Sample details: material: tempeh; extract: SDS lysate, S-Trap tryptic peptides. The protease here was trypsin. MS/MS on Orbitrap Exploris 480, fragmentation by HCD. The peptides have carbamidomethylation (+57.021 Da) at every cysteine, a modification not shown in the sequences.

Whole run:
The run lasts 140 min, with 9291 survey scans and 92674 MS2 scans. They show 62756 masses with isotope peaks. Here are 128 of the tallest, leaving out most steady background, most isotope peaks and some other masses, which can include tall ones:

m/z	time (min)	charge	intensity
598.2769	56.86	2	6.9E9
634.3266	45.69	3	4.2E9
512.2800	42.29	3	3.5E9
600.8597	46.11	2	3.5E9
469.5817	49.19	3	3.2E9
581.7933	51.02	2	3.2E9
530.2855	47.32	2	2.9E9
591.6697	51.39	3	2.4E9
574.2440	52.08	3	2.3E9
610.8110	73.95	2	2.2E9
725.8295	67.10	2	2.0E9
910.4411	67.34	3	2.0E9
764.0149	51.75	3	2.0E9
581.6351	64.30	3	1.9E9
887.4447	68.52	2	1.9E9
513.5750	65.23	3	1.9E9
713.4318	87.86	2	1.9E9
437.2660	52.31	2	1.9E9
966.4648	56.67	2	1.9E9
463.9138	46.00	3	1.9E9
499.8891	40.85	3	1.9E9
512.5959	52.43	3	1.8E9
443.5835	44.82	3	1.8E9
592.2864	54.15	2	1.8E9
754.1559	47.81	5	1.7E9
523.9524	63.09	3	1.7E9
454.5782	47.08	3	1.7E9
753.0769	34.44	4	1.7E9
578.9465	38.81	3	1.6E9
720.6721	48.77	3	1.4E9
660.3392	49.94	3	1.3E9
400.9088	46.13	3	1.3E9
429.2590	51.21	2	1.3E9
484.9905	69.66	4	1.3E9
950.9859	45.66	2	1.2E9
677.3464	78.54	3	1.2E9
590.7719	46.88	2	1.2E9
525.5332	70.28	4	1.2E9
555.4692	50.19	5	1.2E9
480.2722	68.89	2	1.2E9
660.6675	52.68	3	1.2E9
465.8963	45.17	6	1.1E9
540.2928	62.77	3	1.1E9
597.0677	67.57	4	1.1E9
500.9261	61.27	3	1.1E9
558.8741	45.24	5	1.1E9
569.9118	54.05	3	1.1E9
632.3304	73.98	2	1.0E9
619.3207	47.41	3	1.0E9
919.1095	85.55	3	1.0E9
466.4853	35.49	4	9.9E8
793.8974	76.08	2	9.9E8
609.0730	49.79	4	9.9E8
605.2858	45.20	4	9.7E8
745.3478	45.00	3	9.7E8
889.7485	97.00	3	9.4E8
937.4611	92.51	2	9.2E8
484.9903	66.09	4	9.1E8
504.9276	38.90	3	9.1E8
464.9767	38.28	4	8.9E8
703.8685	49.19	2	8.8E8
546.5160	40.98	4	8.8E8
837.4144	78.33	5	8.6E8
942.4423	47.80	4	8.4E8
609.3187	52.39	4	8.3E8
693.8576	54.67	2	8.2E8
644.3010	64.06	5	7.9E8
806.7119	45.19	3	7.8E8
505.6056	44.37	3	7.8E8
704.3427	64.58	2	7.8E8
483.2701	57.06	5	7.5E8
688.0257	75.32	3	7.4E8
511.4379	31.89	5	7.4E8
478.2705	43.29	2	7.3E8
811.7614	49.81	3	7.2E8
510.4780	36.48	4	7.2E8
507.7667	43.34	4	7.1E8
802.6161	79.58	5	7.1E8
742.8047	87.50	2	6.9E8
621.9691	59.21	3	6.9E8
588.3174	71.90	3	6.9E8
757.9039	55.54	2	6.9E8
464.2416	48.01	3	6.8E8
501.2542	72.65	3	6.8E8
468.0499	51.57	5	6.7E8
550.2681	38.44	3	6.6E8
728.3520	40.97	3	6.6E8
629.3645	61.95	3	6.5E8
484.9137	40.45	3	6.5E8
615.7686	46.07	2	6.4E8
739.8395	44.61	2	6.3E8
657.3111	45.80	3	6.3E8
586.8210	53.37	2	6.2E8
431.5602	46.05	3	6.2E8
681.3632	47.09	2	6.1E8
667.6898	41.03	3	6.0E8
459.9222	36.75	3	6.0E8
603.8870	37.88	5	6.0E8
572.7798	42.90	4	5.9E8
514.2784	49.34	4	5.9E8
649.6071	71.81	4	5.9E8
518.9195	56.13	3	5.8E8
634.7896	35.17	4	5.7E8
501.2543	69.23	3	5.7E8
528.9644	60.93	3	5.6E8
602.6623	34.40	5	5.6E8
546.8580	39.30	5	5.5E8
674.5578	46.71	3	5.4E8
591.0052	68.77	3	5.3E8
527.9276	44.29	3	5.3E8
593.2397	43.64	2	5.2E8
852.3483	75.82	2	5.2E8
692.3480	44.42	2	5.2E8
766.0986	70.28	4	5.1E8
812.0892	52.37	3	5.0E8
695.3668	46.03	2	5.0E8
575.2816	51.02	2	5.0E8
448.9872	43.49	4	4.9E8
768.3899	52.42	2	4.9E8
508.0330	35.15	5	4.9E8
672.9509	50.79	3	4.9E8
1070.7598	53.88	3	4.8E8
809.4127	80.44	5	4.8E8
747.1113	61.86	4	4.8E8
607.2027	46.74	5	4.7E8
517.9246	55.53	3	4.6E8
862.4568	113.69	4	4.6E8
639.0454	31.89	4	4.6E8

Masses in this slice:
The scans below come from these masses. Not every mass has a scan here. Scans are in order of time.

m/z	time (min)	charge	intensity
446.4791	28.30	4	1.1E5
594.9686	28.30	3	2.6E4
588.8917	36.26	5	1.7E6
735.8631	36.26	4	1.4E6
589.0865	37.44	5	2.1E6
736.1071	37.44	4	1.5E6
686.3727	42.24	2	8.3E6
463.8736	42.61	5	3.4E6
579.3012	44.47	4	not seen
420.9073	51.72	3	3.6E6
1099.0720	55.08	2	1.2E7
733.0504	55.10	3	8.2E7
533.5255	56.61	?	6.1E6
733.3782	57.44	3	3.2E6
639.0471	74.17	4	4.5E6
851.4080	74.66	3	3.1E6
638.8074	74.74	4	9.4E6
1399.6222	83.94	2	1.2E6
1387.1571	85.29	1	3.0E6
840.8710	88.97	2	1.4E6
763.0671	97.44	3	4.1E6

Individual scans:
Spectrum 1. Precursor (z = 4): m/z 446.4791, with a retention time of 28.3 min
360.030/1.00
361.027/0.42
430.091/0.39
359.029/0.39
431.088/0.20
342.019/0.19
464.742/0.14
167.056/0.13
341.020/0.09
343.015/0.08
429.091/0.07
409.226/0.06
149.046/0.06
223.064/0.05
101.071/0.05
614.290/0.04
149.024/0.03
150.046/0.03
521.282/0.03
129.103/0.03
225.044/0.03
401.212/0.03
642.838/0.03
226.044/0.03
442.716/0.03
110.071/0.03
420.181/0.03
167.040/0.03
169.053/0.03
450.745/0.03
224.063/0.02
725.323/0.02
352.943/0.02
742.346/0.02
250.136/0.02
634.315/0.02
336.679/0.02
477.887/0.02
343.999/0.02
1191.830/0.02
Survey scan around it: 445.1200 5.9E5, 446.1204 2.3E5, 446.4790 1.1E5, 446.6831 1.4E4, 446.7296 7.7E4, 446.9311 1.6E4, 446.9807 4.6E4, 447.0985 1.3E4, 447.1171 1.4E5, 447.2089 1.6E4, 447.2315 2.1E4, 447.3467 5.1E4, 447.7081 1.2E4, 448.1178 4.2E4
Fragment assignments: 250.136 (y4(2+)); 614.290 (y5 +D); 742.346 (y6 +Q); 336.679 (b6(2+)); 464.742 (b8(2+) +QQ); 521.282 (b9(2+) +L); 129.103 (y1-18); 725.323 (y6-17); 634.315 (b11-17(2+)); 101.071 (imm. Q); 110.071 (imm. H)
Best candidate: RGSRSQQQLQDSHQK, fairly confident

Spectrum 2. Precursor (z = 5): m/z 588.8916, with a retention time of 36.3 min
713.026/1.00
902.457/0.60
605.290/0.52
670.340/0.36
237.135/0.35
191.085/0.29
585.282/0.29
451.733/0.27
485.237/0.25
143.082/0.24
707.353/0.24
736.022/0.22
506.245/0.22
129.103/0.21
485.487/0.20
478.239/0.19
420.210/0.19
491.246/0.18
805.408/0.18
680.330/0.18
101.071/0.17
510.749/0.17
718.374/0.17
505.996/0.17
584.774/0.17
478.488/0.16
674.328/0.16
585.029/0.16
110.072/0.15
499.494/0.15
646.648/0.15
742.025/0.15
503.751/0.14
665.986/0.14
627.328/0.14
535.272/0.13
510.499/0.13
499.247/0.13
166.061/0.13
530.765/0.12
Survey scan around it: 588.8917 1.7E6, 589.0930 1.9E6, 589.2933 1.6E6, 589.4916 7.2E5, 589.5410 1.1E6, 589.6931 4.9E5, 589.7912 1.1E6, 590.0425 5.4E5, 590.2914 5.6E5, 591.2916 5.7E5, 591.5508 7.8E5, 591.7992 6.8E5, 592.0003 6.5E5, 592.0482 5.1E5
Fragment assignments: 420.210 (y4); 491.246 (y5 +A); 605.290 (y6 +N); 718.374 (y7 +I); 805.408 (y8 +S); 902.457 (y9 +P); 451.733 (y9(2+)); 237.135 (b2 +VH); 503.751 (b9(2+)); 646.648 (b17(3+)); 680.330 (b18(3+) +T); 129.103 (y1-18); 101.071 (imm. Q); 110.072 (imm. H)
Best candidate: VHTTTHETVVTTHNHNQTPSINASGEK, fairly confident

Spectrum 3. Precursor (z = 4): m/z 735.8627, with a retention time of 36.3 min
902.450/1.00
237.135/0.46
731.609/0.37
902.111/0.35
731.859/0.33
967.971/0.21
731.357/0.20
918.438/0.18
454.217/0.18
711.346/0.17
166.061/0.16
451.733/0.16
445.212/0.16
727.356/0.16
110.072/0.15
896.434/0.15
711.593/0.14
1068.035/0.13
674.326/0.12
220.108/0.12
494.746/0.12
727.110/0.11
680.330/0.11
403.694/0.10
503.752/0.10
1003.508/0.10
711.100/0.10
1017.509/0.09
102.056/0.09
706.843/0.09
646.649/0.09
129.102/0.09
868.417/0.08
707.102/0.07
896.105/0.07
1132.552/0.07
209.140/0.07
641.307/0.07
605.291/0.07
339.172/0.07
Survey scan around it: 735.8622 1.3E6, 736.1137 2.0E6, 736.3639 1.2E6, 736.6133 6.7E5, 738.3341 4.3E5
The same neutral mass as scan 2, in a different charge state and at about the same time. The peaks in common include scan 2's b2, b9(2+), b17(3+), b18(3+), y6, y9 and y9(2+).
Fragment assignments: 605.291 (y6); 902.450 (y9 +PSI); 451.733 (y9(2+)); 1003.508 (y10 +T); 918.438 (y17(2+)); 967.971 (y18(2+) +V); 1017.509 (y19(2+) +V); 1068.035 (y20(2+) +T); 1132.552 (y21(2+) +E); 868.417 (y24(3+) +TTH); 902.111 (y25(3+) +T); 711.100 (y26(4+) +H); 237.135 (b2 +VH); 339.172 (b6(2+)); 403.694 (b7(2+) +E); 454.217 (b8(2+) +T); 503.752 (b9(2+) +V); 646.649 (b17(3+)); 680.330 (b18(3+) +T); 129.102 (y1-18); 445.212 (b8-18(2+)); 494.746 (b9-18(2+)); 896.434 (b16-18(2+)); 209.140 (a2); 731.357 (precursor-18(4+)); 731.609 (precursor-17(4+)); 102.056 (imm. E); 110.072 (imm. H); 711.346 (y26(4+) 13C); 711.593 (y26(4+) 13C2); 731.859 (precursor-17(4+) 13C)
Best candidate: VHTTTHETVVTTHNHNQTPSINASGEK, fairly confident

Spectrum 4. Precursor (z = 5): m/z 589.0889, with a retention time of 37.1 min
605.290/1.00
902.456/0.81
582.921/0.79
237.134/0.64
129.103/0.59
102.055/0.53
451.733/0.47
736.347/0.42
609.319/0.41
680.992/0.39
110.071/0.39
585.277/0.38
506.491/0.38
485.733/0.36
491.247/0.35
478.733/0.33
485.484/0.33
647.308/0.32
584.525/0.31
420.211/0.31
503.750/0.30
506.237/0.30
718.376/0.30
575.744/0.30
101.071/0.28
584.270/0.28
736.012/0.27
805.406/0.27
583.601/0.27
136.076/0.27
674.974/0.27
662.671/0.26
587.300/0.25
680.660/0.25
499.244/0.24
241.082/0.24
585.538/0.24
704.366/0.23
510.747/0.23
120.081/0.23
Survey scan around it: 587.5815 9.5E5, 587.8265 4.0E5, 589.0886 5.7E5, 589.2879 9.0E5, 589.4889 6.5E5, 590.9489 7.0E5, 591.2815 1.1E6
Fragment assignments: 420.211 (y4); 491.247 (y5 +A); 605.290 (y6 +N); 718.376 (y7 +I); 805.406 (y8 +S); 902.456 (y9 +P); 451.733 (y9(2+)); 237.134 (b2 +VH); 503.750 (b9(2+)); 680.660 (b18(3+)); 129.103 (y1-18); 101.071 (imm. Q); 102.055 (imm. E); 110.071 (imm. H); 680.992 (b18(3+) 13C)
Best candidate: VHTTTHETVVTTHNHN(deam)QTPSINASGEK, doubtful; else VHTTTHETVVTTHNHNQTPSINASGEK picked at isotope +1, doubtful; else VHTTTHETVVTTHN(deam)HNQTPSINASGEK, doubtful; else VHTTTHETVVTTHNHNQ(deam)TPSINASGEK, doubtful

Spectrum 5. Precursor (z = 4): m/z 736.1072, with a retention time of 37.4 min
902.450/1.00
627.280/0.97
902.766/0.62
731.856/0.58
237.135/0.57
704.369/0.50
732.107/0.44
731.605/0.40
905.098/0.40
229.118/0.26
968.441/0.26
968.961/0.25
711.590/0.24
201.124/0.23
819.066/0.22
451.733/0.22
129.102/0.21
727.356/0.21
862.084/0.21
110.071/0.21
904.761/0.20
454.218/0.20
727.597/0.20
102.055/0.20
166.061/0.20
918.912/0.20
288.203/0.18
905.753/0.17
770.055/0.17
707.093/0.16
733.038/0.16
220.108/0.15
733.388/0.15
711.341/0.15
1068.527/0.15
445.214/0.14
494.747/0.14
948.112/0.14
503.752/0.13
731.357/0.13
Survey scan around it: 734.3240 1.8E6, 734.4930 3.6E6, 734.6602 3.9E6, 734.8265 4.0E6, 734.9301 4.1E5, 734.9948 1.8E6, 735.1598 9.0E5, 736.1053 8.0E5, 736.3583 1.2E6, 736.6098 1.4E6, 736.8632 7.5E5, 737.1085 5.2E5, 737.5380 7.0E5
Fragment assignments: 902.450 (y9); 451.733 (y9(2+)); 918.912 (y17(2+)); 1068.527 (y20(2+) +TVV); 948.112 (y26(3+)); 711.341 (y26(4+)); 237.135 (b2 +VH); 454.218 (b8(2+)); 503.752 (b9(2+) +V); 129.102 (y1-18); 445.214 (b8-18(2+)); 494.747 (b9-18(2+)); 731.605 (precursor-18(4+)); 731.856 (precursor-17(4+)); 102.055 (imm. E); 110.071 (imm. H); 711.590 (y26(4+) 13C); 732.107 (precursor-17(4+) 13C)
Best candidate: VHTTTHETVVTTHNHN(deam)QTPSINASGEK, tentative; else VHTTTHETVVTTHN(deam)HNQTPSINASGEK, doubtful; else VHTTTHETVVTTHNHNQ(deam)TPSINASGEK, doubtful

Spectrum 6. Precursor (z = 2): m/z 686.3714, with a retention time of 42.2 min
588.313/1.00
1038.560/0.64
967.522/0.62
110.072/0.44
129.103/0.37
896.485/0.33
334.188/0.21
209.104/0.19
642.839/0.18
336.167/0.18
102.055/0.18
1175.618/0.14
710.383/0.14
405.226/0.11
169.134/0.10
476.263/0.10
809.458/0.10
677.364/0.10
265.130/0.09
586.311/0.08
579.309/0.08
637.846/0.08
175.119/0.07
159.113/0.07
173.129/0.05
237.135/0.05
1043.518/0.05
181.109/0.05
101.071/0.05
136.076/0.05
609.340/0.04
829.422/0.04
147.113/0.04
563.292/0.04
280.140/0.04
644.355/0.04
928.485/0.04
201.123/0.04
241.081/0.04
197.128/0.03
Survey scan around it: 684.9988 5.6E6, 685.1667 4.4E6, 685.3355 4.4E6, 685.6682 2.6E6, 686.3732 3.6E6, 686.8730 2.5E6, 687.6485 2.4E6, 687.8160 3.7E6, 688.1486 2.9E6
Fragment assignments: 175.119 (y1 +R); 609.340 (y5); 710.383 (y6 +T); 809.458 (y7 +V); 896.485 (y8 +S); 967.522 (y9 +A); 1038.560 (y10 +A); 1175.618 (y11 +H); 588.313 (y11(2+)); 637.846 (y12(2+) +V); 197.128 (b2 +PV); 334.188 (b3 +H); 405.226 (b4 +A); 476.263 (b5 +A); 563.292 (b6 +S); 579.309 (y11-18(2+)); 644.355 (b7-18); 169.134 (a2); 677.364 (precursor-18(2+)); 173.129 (internal VT-28); 181.109 (internal HA-28); 201.123 (internal VT); 209.104 (internal HA); 237.135 (internal VH); 280.140 (internal HAA); 110.072 (imm. H); 136.076 (imm. Y)
Best candidate: PVHAASVTYVATR, confident

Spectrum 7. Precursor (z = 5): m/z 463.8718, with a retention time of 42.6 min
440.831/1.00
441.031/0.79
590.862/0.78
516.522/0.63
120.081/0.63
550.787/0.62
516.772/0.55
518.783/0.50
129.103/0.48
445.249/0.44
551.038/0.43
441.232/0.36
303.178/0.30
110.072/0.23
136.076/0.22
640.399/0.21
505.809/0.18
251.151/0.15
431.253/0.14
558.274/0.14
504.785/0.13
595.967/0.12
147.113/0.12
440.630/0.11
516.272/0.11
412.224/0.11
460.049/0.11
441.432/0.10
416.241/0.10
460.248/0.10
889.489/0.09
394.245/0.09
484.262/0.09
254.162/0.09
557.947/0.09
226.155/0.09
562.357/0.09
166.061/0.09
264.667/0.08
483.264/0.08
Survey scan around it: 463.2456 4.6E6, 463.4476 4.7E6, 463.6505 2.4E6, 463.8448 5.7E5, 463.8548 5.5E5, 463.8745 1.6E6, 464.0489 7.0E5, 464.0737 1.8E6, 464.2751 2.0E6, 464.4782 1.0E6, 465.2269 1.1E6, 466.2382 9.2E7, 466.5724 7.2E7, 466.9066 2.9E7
Fragment assignments: 147.113 (y1 +K); 505.809 (y9(2+)); 562.357 (y10(2+) +L); 590.862 (y11(2+) +G); 394.245 (y11(3+)); 640.399 (y12(2+) +V); 889.489 (b9); 445.249 (b9(2+)); 518.783 (b10(2+) +F); 129.103 (y1-18); 416.241 (b4-18); 110.072 (imm. H); 120.081 (imm. F)
Best candidate: APKHPSTGLFVGLNKGHVVTKK, fairly confident

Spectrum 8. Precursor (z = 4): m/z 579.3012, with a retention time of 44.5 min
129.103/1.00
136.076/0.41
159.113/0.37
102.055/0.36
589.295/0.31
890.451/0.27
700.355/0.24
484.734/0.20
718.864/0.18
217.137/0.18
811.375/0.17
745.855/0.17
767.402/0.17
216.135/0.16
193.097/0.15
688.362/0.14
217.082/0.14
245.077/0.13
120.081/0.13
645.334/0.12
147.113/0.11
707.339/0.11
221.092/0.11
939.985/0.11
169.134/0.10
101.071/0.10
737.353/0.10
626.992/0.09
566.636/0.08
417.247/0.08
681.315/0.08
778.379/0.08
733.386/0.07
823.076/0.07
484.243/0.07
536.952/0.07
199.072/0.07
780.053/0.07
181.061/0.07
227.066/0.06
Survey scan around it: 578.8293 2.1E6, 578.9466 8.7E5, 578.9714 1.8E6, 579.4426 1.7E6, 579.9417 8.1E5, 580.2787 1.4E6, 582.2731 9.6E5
Fragment assignments: 147.113 (y1 +K); 417.247 (y4 +AAQ); 589.295 (y6 +GD); 688.362 (y7 +V); 733.386 (y13(2+)); 890.451 (y17(2+)); 939.985 (y18(2+) +V); 626.992 (y18(3+)); 700.355 (y20(3+) +GY); 216.135 (b2 +SK); 707.339 (b7); 778.379 (b8 +A); 129.103 (y1-18); 101.071 (imm. Q); 102.055 (imm. E); 136.076 (imm. Y)
Best candidate: SKGYVGDAAQKTKEYVGDAAQK, fairly confident

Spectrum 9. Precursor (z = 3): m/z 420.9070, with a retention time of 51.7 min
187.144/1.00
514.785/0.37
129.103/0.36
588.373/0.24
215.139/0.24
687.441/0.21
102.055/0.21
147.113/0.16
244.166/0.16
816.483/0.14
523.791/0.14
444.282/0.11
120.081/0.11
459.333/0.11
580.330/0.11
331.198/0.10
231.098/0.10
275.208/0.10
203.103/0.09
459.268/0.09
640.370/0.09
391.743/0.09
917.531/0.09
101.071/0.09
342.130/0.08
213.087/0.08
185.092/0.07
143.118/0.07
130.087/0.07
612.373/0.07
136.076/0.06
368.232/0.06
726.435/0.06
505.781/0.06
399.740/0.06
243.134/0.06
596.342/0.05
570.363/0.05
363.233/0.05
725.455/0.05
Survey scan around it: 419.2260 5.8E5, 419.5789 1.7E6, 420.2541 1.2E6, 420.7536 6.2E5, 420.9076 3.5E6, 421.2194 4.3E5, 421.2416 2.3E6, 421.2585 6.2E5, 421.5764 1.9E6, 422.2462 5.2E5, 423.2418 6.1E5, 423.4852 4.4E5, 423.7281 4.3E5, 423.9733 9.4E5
Fragment assignments: 147.113 (y1 +K); 275.208 (y2 +K); 459.333 (y4 +AL); 588.373 (y5 +E); 687.441 (y6 +V); 816.483 (y7 +E); 917.531 (y8 +T); 459.268 (y8(2+)); 523.791 (y9(2+) +E); 580.330 (y10(2+) +L); 215.139 (b2 +TL); 129.103 (y1-18); 130.087 (y1-17); 570.363 (y5-18); 399.740 (y7-18(2+)); 514.785 (y9-18(2+)); 187.144 (a2); 203.103 (internal ET-28); 213.087 (internal ET-18); 231.098 (internal ET); 243.134 (internal LE); 102.055 (imm. E)
Best candidate: TLETEVEALKK, confident

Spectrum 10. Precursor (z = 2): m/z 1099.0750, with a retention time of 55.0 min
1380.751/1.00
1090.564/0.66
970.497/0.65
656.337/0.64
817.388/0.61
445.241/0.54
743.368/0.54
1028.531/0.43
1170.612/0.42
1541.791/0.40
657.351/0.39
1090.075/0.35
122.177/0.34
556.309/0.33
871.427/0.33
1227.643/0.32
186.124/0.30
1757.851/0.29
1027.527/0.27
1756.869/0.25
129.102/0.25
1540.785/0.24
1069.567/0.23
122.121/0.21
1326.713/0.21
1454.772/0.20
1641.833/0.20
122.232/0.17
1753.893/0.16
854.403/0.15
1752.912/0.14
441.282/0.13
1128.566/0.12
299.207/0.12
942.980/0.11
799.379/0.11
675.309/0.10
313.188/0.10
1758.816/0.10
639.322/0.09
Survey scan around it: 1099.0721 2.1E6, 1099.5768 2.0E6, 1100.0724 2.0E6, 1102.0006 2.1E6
Fragment assignments: 445.241 (y4); 656.337 (y6 +PN); 743.368 (y7 +S); 871.427 (y8 +Q); 970.497 (y9 +V); 1069.567 (y10 +V); 1170.612 (y11 +T); 1380.751 (y13 +PI); 1540.785 (y14 +C); 1641.833 (y15 +T); 1756.869 (y16 +D); 942.980 (y17(2+) +K); 313.188 (b4); 441.282 (b5 +K); 556.309 (b6 +D); 657.351 (b7 +T); 817.388 (b8 +C); 1027.527 (b10 +PI); 1128.566 (b11 +T); 1227.643 (b12 +V); 1326.713 (b13 +V); 1454.772 (b14 +Q); 1541.791 (b15 +S); 1752.912 (b17 +PN); 129.102 (y1-18); 854.403 (y8-17); 799.379 (b8-18); 1090.075 (precursor-18(2+)); 1090.564 (precursor-17(2+)); 186.124 (internal GK); 299.207 (internal LGK)
Best candidate: AALGKDTCPITVVQSPNPNSK, confident

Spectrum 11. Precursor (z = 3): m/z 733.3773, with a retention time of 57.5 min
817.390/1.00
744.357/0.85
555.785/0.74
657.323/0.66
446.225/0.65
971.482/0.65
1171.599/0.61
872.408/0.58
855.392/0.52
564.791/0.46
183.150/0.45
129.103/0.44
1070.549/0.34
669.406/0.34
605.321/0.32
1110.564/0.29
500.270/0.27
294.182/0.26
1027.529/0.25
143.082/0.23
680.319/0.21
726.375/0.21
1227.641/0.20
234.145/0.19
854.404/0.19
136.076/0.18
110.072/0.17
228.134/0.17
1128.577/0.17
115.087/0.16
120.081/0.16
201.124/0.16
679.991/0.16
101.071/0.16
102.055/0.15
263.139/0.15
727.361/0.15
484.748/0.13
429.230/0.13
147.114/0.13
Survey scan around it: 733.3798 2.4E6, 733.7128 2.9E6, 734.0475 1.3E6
Against scan 10, this peptide measures about 0.97 Da heavier. Shared peaks include that scan's b8, b10, b11 and b12. Shifted by that mass: scan 10's y4 to 446.225, y6 to 657.323, y7 to 744.357, y8 to 872.408, y9 to 971.482.
Fragment assignments: 147.114 (y1 +K); 234.145 (y2 +S); 446.225 (y4 +PN(deam)); 657.323 (y6 +PN); 744.357 (y7 +S); 872.408 (y8 +Q); 971.482 (y9 +V); 1070.549 (y10 +V); 1171.599 (y11 +T); 143.082 (b2 +AA); 817.390 (b8); 1027.529 (b10 +PI); 1128.577 (b11 +T); 564.791 (b11(2+)); 1227.641 (b12 +V); 129.103 (y1-18); 854.404 (y8-18); 855.392 (y8-17); 1110.564 (b11-18); 555.785 (b11-18(2+)); 605.321 (b12-18(2+)); 115.087 (a2); 201.124 (internal TV); 228.134 (internal VQ); 101.071 (imm. Q)
Best candidate: AALGKDTCPITVVQSPNPN(deam)SK, fairly confident

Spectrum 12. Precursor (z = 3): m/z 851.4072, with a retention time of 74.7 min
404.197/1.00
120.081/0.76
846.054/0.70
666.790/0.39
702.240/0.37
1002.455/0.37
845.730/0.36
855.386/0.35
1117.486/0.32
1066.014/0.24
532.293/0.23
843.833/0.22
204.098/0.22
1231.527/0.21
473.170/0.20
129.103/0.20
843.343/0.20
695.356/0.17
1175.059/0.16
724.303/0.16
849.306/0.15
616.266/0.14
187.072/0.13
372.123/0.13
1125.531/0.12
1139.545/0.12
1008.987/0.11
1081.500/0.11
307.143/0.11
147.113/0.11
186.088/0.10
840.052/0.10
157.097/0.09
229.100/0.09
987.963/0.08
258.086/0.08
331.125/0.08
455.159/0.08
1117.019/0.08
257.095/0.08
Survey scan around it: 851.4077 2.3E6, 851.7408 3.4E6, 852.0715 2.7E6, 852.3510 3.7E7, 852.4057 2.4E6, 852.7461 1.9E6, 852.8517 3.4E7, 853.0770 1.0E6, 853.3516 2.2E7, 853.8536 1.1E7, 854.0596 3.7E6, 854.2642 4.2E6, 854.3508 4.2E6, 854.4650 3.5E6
Fragment assignments: 204.098 (y2 +NA); 1081.500 (y20(2+)); 157.097 (b2 +VG); 1008.987 (b19(2+)); 1066.014 (b20(2+) +N); 1139.545 (b21(2+) +F); 1175.059 (b22(2+) +A); 186.088 (y2-18); 187.072 (y2-17); 404.197 (y4-18); 129.103 (a2); 845.730 (precursor-17(3+)); 120.081 (imm. F)
Best candidate: VGFSTSSLHSHGVKCGDLFNFANA, fairly confident

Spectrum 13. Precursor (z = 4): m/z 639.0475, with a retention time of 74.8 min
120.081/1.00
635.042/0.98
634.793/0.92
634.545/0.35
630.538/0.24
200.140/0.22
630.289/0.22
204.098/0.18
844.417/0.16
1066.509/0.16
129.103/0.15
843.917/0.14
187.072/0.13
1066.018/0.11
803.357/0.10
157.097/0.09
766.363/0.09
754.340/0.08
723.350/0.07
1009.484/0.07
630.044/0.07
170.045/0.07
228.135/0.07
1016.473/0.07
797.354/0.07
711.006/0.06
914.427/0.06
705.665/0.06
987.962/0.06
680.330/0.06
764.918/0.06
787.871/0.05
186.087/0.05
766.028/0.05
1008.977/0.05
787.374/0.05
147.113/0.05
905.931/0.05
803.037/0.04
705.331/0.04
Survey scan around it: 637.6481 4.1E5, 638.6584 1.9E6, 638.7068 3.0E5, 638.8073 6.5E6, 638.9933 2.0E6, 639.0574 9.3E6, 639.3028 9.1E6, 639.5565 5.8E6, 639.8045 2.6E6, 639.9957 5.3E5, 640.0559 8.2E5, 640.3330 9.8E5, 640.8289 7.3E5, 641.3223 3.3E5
Fragment assignments: 204.098 (y2 +NA); 987.962 (y18(2+)); 157.097 (b2 +VG); 1008.977 (b19(2+)); 1066.509 (b20(2+) +N(deam)); 186.087 (y2-18); 187.072 (y2-17); 129.103 (a2); 634.545 (precursor-18(4+)); 634.793 (precursor-17(4+)); 120.081 (imm. F); 635.042 (precursor-17(4+) 13C); 1009.484 (b19(2+) 13C)
Best candidate: VGFSTSSLHSHGVKCGDLFN(deam)FANA, tentative

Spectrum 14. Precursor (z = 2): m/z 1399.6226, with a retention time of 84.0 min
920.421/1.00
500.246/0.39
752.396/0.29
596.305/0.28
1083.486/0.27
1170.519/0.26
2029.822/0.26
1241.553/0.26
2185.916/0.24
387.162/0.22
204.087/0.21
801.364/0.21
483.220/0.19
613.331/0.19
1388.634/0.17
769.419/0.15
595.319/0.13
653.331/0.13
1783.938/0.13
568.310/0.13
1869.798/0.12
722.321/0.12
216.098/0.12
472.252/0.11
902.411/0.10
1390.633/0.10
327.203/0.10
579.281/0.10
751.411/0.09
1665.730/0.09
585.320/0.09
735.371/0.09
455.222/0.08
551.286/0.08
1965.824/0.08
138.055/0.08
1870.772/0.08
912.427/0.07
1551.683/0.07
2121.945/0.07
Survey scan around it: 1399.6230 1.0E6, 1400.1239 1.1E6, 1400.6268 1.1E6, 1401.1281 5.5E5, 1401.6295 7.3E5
Fragment assignments: 722.321 (y6); 920.421 (y8 +PT); 1083.486 (y9 +Y); 1170.519 (y10 +S); 1241.553 (y11 +A); 1388.634 (y12 +F); 1551.683 (y13 +Y); 1665.730 (y14 +N); 1869.798 (y16 +GM(ox)); 2029.822 (y17 +C); 2185.916 (y19 +GV); 216.098 (b2 +NT); 387.162 (b4 +GN); 500.246 (b5 +L); 613.331 (b6 +L); 769.419 (b8 +GV); 902.411 (y8-18); 1965.824 (y17-64); 483.220 (b5-17); 595.319 (b6-18); 596.305 (b6-17); 653.331 (b7-17); 751.411 (b8-18); 752.396 (b8-17); 912.427 (b9-17); 472.252 (a5); 327.203 (internal PTK)
Best candidate: NTGNLLGVCGM(ox)NYFASYPTKEESET, confident

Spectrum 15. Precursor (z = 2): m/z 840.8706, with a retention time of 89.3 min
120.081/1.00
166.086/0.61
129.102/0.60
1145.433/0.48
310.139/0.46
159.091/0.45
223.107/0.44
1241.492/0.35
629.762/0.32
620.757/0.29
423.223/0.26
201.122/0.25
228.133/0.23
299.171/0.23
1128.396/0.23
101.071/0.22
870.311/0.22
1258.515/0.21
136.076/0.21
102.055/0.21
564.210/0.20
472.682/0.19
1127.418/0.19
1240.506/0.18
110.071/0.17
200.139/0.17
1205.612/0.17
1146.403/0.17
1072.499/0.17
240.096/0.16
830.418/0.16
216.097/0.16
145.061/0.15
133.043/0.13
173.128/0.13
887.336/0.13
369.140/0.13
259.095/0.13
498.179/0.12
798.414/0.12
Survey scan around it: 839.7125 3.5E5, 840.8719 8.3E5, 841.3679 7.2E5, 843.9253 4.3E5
Fragment assignments: 166.086 (y1 +F); 223.107 (y2 +G); 310.139 (y3 +S); 423.223 (y4 +L); 887.336 (b7); 1145.433 (b10 +GSN); 1258.515 (b11 +I); 240.096 (b2-17); 369.140 (b3-17); 498.179 (b4-17); 870.311 (b7-17); 1127.418 (b10-18); 1128.396 (b10-17); 1240.506 (b11-18); 1241.492 (b11-17); 101.071 (a1); 145.061 (internal GS); 173.128 (internal LS-28); 200.139 (internal NI-28); 201.122 (internal LS); 228.133 (internal NI); 102.055 (imm. E); 120.081 (imm. F)
Best candidate: QQEEENEGSNILSGF, fairly confident

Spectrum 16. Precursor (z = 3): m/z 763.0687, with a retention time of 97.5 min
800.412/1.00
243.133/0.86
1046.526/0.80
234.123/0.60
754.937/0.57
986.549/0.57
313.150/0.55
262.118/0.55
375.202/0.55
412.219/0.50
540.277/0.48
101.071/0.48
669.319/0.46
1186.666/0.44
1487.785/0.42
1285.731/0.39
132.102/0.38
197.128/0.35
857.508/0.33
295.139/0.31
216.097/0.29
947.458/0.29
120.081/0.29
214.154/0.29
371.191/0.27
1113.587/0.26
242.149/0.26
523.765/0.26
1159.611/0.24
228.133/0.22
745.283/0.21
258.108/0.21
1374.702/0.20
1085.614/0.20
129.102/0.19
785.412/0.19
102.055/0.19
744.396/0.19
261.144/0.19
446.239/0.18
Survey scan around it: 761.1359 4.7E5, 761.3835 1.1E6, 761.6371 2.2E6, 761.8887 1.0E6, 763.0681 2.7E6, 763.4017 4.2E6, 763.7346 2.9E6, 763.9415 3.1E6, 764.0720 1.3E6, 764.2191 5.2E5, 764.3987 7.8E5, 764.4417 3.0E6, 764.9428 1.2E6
Fragment assignments: 132.102 (y1 +L); 261.144 (y2 +E); 800.412 (y7); 262.118 (b2 +NF); 375.202 (b3 +L); 446.239 (b4 +A); 947.458 (b9); 1046.526 (b10 +V); 523.765 (b10(2+)); 1159.611 (b11 +I); 1374.702 (b13 +SQ); 1487.785 (b14 +I); 744.396 (b14(2+)); 243.133 (y2-18); 371.191 (y3-18); 234.123 (a2); 214.154 (internal QI-28); 216.097 (internal SQ); 228.133 (internal QV); 242.149 (internal QI); 258.108 (internal QE); 295.139 (internal PSQ-18); 313.150 (internal PSQ); 412.219 (internal PSQV); 540.277 (internal PSQVQ); 669.319 (internal PSQVQE); 101.071 (imm. Q); 102.055 (imm. E); 120.081 (imm. F)
Best candidate: NFLAGSKDNVISQIPSQVQEL, confident

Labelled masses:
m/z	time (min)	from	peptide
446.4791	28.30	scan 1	RGSRSQQQLQDSHQK
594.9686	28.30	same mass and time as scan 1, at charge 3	RGSRSQQQLQDSHQK
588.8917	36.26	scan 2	VHTTTHETVVTTHNHNQTPSINASGEK
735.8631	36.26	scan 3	VHTTTHETVVTTHNHNQTPSINASGEK
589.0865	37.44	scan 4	VHTTTHETVVTTHNHN(deam)QTPSINASGEK (modification uncertain)
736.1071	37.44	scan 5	VHTTTHETVVTTHNHN(deam)QTPSINASGEK (site uncertain)
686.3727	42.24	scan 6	PVHAASVTYVATR
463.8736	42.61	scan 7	APKHPSTGLFVGLNKGHVVTKK
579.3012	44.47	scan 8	SKGYVGDAAQKTKEYVGDAAQK
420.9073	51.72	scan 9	TLETEVEALKK
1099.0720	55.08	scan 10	AALGKDTCPITVVQSPNPNSK
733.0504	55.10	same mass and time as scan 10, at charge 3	AALGKDTCPITVVQSPNPNSK
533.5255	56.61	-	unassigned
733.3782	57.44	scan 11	AALGKDTCPITVVQSPNPN(deam)SK
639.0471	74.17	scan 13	VGFSTSSLHSHGVKCGDLFN(deam)FANA (only a guess)
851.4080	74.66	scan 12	VGFSTSSLHSHGVKCGDLFNFANA
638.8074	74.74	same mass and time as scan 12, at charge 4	VGFSTSSLHSHGVKCGDLFNFANA
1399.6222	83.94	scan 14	NTGNLLGVCGM(ox)NYFASYPTKEESET
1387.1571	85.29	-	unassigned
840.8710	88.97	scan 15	QQEEENEGSNILSGF
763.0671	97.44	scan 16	NFLAGSKDNVISQIPSQVQEL